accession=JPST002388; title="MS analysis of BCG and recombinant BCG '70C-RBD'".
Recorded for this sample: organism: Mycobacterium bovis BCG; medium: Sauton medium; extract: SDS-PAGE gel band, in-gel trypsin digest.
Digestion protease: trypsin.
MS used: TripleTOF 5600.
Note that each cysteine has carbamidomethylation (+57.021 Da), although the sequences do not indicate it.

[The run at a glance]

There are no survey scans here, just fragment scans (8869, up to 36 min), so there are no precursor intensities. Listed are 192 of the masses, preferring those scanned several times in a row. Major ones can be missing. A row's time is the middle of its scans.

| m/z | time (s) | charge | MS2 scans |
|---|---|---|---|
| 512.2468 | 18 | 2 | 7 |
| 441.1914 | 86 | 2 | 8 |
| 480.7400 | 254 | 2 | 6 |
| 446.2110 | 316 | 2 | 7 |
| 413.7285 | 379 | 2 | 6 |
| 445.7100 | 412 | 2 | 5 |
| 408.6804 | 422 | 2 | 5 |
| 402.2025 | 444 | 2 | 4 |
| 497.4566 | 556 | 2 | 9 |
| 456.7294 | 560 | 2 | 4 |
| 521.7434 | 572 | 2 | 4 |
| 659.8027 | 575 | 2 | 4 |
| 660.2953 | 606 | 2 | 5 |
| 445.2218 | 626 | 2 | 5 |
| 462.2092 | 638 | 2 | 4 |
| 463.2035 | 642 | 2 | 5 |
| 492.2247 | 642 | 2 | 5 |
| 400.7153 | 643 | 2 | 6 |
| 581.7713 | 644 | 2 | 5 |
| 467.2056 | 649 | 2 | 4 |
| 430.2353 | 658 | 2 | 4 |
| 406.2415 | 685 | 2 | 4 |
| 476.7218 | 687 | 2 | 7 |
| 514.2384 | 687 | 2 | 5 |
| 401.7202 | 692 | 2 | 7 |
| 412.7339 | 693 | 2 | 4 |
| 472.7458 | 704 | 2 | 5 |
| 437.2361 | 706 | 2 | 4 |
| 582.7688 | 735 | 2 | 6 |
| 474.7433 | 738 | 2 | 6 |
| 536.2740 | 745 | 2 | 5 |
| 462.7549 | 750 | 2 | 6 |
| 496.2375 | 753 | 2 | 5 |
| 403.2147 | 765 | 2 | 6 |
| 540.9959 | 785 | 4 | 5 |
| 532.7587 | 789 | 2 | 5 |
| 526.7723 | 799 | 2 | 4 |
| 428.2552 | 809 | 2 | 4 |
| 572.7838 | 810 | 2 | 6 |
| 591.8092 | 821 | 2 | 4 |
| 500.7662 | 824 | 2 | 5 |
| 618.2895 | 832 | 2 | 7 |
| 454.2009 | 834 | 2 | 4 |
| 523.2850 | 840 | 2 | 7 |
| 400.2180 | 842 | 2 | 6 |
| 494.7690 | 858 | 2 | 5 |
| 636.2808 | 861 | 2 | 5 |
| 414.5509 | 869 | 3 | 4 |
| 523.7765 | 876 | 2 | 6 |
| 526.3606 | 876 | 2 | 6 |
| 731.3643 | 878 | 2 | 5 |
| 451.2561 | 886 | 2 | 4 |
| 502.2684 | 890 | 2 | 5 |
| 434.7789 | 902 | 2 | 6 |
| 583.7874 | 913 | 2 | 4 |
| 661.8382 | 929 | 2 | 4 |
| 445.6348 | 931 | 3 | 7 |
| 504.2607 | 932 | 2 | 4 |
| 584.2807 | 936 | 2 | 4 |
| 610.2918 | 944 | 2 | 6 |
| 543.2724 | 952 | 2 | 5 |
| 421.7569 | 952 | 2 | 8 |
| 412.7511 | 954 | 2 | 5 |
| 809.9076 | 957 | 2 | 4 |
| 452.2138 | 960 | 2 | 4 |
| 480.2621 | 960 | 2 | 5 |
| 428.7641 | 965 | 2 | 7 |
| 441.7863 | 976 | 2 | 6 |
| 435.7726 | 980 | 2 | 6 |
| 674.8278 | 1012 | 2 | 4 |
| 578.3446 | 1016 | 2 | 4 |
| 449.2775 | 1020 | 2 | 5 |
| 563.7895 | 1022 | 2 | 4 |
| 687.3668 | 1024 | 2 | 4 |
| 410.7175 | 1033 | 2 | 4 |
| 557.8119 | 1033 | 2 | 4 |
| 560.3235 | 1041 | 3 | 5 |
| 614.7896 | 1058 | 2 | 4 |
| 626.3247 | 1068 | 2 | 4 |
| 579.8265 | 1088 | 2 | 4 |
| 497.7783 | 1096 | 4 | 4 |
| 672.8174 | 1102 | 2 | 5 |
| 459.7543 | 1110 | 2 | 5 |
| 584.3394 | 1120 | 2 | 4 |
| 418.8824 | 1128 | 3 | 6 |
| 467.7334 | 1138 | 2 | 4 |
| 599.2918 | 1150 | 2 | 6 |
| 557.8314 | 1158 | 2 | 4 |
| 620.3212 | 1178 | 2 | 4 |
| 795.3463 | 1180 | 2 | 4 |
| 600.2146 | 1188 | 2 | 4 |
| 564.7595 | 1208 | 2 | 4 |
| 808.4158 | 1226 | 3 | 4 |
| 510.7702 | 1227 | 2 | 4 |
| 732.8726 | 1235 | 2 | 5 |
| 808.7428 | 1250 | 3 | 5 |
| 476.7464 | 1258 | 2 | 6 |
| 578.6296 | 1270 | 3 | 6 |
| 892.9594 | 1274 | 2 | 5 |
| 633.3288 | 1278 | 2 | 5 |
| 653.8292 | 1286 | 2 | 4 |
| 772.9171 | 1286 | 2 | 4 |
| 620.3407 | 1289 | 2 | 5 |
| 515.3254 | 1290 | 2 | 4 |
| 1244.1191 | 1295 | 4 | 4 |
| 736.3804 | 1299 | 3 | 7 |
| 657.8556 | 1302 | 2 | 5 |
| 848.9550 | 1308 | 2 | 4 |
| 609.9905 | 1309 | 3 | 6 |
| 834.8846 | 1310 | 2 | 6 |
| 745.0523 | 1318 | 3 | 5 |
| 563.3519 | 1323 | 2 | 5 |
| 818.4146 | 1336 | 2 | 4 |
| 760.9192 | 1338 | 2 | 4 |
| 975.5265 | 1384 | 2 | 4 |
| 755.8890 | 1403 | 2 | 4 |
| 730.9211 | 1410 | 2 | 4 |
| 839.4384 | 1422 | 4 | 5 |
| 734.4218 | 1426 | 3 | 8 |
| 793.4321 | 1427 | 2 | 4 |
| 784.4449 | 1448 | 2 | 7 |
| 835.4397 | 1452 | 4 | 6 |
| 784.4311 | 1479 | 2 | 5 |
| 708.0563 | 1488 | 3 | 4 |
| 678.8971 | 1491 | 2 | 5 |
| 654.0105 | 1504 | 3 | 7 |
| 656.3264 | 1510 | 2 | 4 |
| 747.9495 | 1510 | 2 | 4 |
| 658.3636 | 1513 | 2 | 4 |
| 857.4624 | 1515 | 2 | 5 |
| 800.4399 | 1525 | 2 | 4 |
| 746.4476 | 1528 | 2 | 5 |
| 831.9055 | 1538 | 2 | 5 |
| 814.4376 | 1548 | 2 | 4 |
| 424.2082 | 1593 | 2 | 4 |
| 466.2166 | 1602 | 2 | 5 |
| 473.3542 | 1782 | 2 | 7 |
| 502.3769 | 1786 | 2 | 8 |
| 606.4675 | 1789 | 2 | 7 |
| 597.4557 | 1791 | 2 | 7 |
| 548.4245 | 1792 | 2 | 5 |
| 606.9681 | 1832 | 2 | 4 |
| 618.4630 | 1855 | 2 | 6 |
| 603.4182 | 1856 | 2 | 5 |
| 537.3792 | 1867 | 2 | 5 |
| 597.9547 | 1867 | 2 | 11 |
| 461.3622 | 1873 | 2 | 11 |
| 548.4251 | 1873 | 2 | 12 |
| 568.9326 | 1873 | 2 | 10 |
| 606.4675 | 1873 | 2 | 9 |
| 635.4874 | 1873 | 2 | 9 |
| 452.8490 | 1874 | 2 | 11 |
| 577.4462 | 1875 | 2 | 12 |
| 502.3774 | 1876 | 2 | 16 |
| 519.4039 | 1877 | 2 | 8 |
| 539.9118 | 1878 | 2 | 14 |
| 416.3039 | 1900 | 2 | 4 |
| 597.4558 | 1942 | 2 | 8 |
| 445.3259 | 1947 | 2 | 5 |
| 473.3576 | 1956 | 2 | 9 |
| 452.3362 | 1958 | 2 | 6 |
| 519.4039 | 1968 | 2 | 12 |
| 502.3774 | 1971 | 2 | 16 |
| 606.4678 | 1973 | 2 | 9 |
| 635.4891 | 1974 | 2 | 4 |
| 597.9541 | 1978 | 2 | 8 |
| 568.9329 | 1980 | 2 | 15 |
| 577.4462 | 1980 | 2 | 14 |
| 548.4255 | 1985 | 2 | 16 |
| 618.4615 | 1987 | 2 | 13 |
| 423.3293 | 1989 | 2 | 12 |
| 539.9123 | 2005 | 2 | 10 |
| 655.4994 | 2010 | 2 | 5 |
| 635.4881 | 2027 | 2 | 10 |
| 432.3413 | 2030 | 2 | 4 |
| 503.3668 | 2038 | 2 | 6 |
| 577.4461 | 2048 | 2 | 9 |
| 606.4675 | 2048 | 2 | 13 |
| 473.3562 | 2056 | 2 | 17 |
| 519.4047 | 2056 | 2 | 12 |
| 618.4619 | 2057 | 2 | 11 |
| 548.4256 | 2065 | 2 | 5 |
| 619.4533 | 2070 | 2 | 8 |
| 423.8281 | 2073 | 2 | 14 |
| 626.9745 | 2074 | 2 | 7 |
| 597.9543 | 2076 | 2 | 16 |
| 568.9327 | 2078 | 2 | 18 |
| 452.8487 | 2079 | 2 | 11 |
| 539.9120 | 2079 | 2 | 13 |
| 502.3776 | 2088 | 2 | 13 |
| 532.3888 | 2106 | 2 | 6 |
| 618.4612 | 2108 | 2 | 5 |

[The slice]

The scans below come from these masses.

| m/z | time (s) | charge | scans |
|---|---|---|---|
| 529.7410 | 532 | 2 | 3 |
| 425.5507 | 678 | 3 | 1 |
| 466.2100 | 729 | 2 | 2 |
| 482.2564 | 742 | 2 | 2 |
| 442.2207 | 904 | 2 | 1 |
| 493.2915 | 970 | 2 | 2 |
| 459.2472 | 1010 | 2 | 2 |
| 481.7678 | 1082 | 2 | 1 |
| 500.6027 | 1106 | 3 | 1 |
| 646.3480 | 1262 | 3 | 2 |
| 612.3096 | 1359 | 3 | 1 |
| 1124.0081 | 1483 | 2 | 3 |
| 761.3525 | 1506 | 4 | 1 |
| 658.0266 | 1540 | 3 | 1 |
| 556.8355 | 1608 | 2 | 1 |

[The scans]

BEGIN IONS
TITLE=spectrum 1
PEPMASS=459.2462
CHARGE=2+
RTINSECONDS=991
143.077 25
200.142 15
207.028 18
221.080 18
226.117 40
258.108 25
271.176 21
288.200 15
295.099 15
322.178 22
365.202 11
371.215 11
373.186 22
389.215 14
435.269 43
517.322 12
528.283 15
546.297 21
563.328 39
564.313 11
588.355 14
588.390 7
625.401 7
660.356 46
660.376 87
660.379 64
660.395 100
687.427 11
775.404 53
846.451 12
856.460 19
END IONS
Matched peaks:
288.200,y2 +LR
435.269,y3 +F
563.328,y4 +Q
660.379,y5 +P
775.404,y6 +D
846.451,y7 +A
258.108,b3 +AAD
271.176,y2-NH3
546.297,y4-NH3
322.178,y5-NH3^2+
373.186,int. PQF
389.215,int. QFL
Candidate: AADPQFLR (0.99)

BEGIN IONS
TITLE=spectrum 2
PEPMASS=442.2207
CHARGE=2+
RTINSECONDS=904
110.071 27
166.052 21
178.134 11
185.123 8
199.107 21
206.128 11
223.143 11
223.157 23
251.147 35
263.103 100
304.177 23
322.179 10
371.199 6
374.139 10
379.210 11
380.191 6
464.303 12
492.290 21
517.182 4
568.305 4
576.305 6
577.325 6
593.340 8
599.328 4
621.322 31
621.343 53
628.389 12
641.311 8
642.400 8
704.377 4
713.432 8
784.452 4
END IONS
Matched peaks:
166.052,y1 +M[Oxidation]
263.103,y2 +P
251.147,b2 +HL
322.179,b3 +A
379.210,b4 +G
492.290,b5 +L
621.343,b6 +E
199.107,y2-CH4SO
374.139,y3-H2O
304.177,b3-H2O
223.157,a2
593.340,a6
110.071,Imm-H
Candidate: HLAGLEPM[Oxidation] (0.99)

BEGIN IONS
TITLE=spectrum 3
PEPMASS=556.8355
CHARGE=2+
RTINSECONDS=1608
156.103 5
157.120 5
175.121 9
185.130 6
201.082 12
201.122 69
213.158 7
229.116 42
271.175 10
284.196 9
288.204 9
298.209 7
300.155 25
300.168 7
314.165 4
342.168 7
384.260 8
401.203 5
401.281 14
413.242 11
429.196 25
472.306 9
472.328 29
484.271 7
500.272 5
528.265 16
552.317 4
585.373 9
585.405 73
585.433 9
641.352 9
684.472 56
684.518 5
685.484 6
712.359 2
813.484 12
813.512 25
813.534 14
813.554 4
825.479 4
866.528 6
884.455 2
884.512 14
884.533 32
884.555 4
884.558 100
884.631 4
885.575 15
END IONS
Matched peaks:
175.121,y1 +R
288.204,y2 +L
401.281,y3 +L
472.328,y4 +A
585.405,y5 +I
684.472,y6 +V
813.512,y7 +E
884.558,y8 +A
229.116,b2 +DI
300.155,b3 +A
429.196,b4 +E
528.265,b5 +V
641.352,b6 +I
825.479,b8 +AL
271.175,y2-NH3
384.260,y3-NH3
201.122,a2
401.203,a4
500.272,a5
185.130,int. IA
213.158,int. VI
284.196,int. VIA
298.209,int. IAL
Candidate: DIAEVIALLR (0.99)

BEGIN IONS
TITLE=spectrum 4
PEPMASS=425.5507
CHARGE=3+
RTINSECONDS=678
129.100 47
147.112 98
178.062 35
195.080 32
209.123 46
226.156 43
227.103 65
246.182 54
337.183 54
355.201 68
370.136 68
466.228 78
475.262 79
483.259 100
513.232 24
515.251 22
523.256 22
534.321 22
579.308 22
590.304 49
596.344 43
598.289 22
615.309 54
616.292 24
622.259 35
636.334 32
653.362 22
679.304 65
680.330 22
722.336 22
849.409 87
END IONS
Matched peaks:
147.112,y1 +K
246.182,y2 +V
679.304,y6
226.156,b2 +KP
355.201,b3 +E
483.259,b4 +Q
596.344,b5 +L
653.362,b6 +G
615.309,y6-CH4SO
337.183,b3-H2O
466.228,b4-NH3
579.308,b5-NH3
636.334,b6-NH3
227.103,int. PE
Candidate: KPEQLGM[Oxidation]NDVK (0.99)

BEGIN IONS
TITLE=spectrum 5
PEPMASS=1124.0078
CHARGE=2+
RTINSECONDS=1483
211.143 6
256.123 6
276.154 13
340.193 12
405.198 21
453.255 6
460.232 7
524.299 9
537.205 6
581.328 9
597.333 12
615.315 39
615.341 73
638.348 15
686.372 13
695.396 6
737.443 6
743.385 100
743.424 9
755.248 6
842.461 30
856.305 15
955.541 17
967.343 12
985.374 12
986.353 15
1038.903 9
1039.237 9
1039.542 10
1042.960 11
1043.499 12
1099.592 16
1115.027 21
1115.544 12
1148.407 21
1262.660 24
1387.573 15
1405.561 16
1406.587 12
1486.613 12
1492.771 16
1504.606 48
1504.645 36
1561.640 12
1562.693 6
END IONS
Matched peaks:
276.154,y3 +LGS
405.198,y4 +E
615.341,y6 +PI
686.372,y7 +A
743.385,y8 +G
842.461,y9 +V
955.541,y10 +L
1099.592,y12 +GS
1262.660,y13 +Y
1492.771,y15 +TE
856.305,b7
1148.407,b9 +EY
1405.561,b12 +GSL
1504.606,b13 +V
1561.640,b14 +G
597.333,y6-H2O
967.343,b8-H2O
1486.613,b13-H2O
211.143,int. PI
Candidate: NYDGSW[Dioxidation]TEYGSLVGAPIELGS (0.80) or anything else (0.20)

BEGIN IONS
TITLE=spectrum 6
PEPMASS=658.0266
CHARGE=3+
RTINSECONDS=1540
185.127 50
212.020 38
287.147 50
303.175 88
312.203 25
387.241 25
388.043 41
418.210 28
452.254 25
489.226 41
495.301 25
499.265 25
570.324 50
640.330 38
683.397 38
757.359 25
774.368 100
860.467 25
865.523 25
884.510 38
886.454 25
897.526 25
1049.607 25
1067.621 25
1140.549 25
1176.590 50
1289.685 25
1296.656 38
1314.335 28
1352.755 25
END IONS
Matched peaks:
303.175,y2 +QR
418.210,y3 +D
774.368,y7
1176.590,y11
1289.685,y12 +L
185.127,b2 +LA
570.324,b7
683.397,b8 +L
757.359,y7-NH3
865.523,b10-H2O
1067.621,b12-H2O
1352.755,b15-H2O
Candidate: LAVSGAALLSTTLDGIADQR (0.90)

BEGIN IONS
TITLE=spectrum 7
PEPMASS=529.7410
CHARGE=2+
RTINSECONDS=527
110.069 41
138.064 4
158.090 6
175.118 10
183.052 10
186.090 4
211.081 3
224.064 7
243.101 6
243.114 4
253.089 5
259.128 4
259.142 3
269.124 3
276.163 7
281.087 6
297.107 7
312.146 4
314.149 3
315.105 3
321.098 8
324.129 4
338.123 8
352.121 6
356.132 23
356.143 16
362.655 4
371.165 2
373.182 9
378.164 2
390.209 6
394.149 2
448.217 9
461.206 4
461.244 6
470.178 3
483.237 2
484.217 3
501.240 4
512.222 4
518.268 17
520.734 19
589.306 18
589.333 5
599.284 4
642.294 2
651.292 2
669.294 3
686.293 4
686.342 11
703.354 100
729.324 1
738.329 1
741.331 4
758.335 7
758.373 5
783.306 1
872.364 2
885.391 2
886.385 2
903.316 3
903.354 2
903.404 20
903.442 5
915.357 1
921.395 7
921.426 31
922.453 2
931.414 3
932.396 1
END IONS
Matched peaks:
175.118,y1 +R
276.163,y2 +T
390.209,y3 +N
461.244,y4 +A
518.268,y5 +G
589.306,y6 +A
703.354,y7 +N
921.426,y8 +W[Dioxidation]
461.206,y8^2+
356.132,b2 +HW[Dioxidation]
470.178,b3 +N
783.306,b7
158.090,y1-NH3
259.142,y2-NH3
373.182,y3-NH3
501.240,y5-NH3
903.404,y8-H2O
338.123,b2-H2O
520.734,parent-H2O^2+
110.069,Imm-H
Candidate: HW[Dioxidation]NAGANTR (0.90)

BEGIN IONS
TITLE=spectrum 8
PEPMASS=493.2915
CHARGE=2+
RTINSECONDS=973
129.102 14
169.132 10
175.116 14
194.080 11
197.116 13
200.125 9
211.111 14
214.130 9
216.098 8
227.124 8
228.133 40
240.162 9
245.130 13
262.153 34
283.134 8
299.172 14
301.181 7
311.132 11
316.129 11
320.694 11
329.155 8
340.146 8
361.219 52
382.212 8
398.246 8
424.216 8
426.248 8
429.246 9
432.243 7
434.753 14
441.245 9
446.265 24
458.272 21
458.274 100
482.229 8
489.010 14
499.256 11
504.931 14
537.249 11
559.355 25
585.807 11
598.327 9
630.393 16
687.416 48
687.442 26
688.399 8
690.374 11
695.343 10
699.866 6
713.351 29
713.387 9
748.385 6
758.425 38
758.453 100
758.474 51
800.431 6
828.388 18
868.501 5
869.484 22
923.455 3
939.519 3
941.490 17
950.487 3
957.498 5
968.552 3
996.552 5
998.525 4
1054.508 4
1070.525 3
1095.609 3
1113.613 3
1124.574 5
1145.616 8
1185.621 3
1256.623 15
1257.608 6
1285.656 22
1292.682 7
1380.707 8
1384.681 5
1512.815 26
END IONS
Matched peaks:
175.116,y1 +R
446.265,y4 +SAL
559.355,y5 +I
630.393,y6 +A
687.416,y7 +G
758.453,y8 +A
228.133,b2 +VQ
299.172,b3 +A
429.246,y4-NH3
868.501,y9-H2O
869.484,y9-NH3
434.753,y9-H2O^2+
211.111,b2-NH3
Candidate: VQAGAISALR (0.99)

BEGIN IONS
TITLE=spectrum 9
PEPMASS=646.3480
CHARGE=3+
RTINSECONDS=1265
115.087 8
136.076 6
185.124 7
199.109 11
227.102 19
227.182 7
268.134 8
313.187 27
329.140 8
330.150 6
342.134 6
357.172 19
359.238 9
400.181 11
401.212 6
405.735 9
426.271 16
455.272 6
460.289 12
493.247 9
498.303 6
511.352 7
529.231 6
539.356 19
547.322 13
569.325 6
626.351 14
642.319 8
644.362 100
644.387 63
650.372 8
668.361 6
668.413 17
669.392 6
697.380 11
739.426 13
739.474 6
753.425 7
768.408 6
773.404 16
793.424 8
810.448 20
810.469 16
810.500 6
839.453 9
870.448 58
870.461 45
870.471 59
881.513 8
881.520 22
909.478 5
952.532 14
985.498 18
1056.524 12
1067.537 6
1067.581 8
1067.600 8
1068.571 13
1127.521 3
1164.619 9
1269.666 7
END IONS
Matched peaks:
359.238,y3 +AIR
460.289,y4 +T
547.322,y5 +S
644.362,y6 +P
773.404,y7 +E
870.471,y8 +P
985.498,y9 +D
493.247,y9^2+
1056.524,y10 +A
1269.666,y13 +AAA
313.187,b3 +IAQ
426.271,b4 +L
539.356,b5 +L
739.426,b7 +EA
810.469,b8 +A
881.513,b9 +A
952.532,b10 +A
1067.581,b11 +D
1164.619,b12 +P
626.351,y6-H2O
199.109,int. PE-CO
227.102,int. PE
Candidate: IAQLLEAAAADPEPSTAIR (0.99)

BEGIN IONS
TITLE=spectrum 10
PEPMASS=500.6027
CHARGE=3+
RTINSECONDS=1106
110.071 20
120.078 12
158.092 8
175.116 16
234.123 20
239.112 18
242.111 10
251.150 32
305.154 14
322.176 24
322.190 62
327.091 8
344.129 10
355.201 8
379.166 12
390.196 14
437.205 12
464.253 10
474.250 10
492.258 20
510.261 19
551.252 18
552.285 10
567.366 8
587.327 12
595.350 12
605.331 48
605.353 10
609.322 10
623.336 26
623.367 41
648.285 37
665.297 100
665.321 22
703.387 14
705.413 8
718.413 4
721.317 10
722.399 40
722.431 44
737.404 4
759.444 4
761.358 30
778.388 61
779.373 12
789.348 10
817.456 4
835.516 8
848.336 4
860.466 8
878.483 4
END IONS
Matched peaks:
175.116,y1 +R
322.190,y2 +F
551.252,y4 +ND
665.297,y5 +N
778.388,y6 +L
251.150,b2 +LH
510.261,b5 +TGT
722.431,b7 +LV
835.516,b8 +L
158.092,y1-NH3
648.285,y5-NH3
761.358,y6-NH3
492.258,b5-H2O
605.331,b6-H2O
239.112,int. HT
110.071,Imm-H
120.078,Imm-F
Candidate: LHTGTLVLNNDFR (0.99)

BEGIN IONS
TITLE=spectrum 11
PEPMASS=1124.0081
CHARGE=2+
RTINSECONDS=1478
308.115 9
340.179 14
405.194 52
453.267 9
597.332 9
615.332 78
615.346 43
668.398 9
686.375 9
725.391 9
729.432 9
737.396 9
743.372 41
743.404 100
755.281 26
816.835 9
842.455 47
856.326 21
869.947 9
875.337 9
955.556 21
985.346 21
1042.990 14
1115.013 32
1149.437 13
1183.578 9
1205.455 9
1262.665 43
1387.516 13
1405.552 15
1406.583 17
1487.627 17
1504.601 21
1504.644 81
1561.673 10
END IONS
Matched peaks:
405.194,y4
615.332,y6 +PI
686.375,y7 +A
743.404,y8 +G
842.455,y9 +V
955.556,y10 +L
1262.665,y13 +YGS
755.281,b6
856.326,b7 +T
985.346,b8 +E
1205.455,b10 +YG
1405.552,b12 +SL
1504.644,b13 +V
1561.673,b14 +G
597.332,y6-H2O
725.391,y8-H2O
1387.516,b12-H2O
1487.627,b13-NH3
1115.013,parent-H2O^2+
Candidate: NYDGSW[Dioxidation]TEYGSLVGAPIELGS (0.35) or anything else (0.65)

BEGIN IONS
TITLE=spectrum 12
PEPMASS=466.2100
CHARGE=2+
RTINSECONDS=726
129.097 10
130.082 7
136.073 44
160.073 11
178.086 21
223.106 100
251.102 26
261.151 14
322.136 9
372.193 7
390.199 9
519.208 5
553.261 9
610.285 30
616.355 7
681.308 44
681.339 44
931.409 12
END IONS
Matched peaks:
261.151,y2 +NK
390.199,y3 +E
553.261,y4 +Y
610.285,y5 +G
681.308,y6 +A
251.102,b2 +SY
322.136,b3 +A
372.193,y3-H2O
223.106,a2
931.409,parent
136.073,Imm-Y
Candidate: SYAGYENK (0.99)

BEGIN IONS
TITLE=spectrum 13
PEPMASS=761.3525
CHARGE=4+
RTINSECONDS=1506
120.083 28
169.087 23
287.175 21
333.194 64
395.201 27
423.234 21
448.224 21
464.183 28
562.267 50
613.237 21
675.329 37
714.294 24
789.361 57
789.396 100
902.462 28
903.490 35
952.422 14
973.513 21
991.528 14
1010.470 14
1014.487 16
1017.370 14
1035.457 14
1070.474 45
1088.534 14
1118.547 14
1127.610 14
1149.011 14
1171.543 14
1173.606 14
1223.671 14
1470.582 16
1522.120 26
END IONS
Matched peaks:
333.194,y3 +GTR
448.224,y4 +D
562.267,y5 +N
675.329,y6 +L
789.396,y8 +GG
395.201,y8^2+
902.462,y9 +L
973.513,y10 +A
1088.534,y11 +D
1070.474,b19^2+
464.183,int. SNFD
120.083,Imm-F
Candidate: IASNFDVFDFELAAEHM[Oxidation]DALGGLNDGTR selected as M+1 (0.85) or IASN[Deamidated]FDVFDFELAAEHM[Oxidation]DALGGLNDGTR (0.05)
Deamidation and a 13C precursor both add about 1 Da.

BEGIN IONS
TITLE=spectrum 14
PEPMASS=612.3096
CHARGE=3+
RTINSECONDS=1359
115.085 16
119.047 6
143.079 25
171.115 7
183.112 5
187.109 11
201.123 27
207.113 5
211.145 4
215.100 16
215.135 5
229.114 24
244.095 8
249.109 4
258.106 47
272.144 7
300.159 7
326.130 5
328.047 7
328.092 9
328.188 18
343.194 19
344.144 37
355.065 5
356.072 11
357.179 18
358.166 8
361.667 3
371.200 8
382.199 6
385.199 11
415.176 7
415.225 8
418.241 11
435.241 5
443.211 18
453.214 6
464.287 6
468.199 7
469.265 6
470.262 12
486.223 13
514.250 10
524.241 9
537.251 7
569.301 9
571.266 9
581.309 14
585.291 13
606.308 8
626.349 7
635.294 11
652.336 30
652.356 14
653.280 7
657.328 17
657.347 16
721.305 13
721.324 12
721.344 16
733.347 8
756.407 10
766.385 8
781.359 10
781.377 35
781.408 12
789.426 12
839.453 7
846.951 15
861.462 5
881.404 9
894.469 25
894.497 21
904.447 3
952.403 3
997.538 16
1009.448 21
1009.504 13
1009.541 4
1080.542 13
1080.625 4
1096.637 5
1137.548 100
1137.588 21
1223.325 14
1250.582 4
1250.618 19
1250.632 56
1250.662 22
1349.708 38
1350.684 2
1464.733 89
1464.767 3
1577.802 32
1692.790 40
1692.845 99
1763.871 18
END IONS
Matched peaks:
418.241,y3 +RDK
581.309,y4 +Y
652.336,y5 +A
781.377,y6 +E
894.469,y7 +I
1009.504,y8 +D
1080.542,y9 +A
1137.548,y10 +G
1250.632,y11 +L
1349.708,y12 +V
1464.733,y13 +D
1577.802,y14 +L
789.426,y14^2+
1692.845,y15 +D
1763.871,y16 +A
143.079,b2 +AA
258.106,b3 +D
486.223,b5 +LD
585.291,b6 +V
115.085,a2
606.308,parent-H2O^3+
244.095,int. GAD
328.188,int. LDV
344.144,int. DLD
357.179,int. LGAD
443.211,int. DLDV
Candidate: AADLDVLGADIEAYRDK (0.99)

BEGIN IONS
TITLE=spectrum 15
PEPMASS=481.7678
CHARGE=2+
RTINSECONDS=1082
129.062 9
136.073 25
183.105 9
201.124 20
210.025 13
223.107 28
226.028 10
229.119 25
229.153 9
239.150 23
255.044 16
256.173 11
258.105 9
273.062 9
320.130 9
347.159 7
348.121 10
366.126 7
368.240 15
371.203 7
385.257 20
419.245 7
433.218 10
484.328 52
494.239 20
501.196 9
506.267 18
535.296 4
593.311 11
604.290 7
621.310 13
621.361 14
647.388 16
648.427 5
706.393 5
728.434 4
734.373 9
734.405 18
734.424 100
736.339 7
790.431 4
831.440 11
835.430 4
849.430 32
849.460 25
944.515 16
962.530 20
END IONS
Matched peaks:
229.153,y2 +PL
385.257,y3 +R
484.328,y4 +V
647.388,y5 +Y
734.424,y6 +S
849.460,y7 +D
229.119,b2 +LD
734.373,b6
831.440,b7 +P
201.124,a2
706.393,a6
962.530,parent
419.245,int. YVR
136.073,Imm-Y
Candidate: LDSYVRPL (0.99)

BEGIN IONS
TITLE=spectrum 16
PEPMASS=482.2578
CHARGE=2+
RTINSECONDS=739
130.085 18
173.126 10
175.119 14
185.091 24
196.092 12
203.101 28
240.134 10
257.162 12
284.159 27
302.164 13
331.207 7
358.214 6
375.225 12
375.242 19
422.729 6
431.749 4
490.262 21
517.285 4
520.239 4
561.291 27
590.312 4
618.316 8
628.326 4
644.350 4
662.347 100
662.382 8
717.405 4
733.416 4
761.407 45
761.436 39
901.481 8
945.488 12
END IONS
Matched peaks:
175.119,y1 +R
375.242,y3 +TV
490.262,y4 +D
561.291,y5 +A
662.347,y6 +T
761.407,y7 +V
203.101,b2 +TT
257.162,y2-NH3
358.214,y3-NH3
422.729,y8-H2O^2+
185.091,b2-H2O
284.159,b3-H2O
Candidate: TTVTADTVR (0.99)

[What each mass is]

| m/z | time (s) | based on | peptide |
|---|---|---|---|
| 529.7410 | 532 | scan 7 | HW[Dioxidation]NAGANTR |
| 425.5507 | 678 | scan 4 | KPEQLGM[Oxidation]NDVK |
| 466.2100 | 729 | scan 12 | SYAGYENK |
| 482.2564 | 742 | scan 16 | TTVTADTVR |
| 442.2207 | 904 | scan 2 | HLAGLEPM[Oxidation] |
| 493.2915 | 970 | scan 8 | VQAGAISALR |
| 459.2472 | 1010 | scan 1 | AADPQFLR |
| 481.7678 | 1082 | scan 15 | LDSYVRPL |
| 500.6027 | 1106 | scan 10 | LHTGTLVLNNDFR |
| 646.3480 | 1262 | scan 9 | IAQLLEAAAADPEPSTAIR |
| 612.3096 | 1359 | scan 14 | AADLDVLGADIEAYRDK |
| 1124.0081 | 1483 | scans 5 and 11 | NYDGSW[Dioxidation]TEYGSLVGAPIELGS (uncertain) |
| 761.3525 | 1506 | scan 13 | IASNFDVFDFELAAEHM[Oxidation]DALGGLNDGTR selected as M+1 |
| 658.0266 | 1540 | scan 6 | LAVSGAALLSTTLDGIADQR |
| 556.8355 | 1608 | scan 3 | DIAEVIALLR |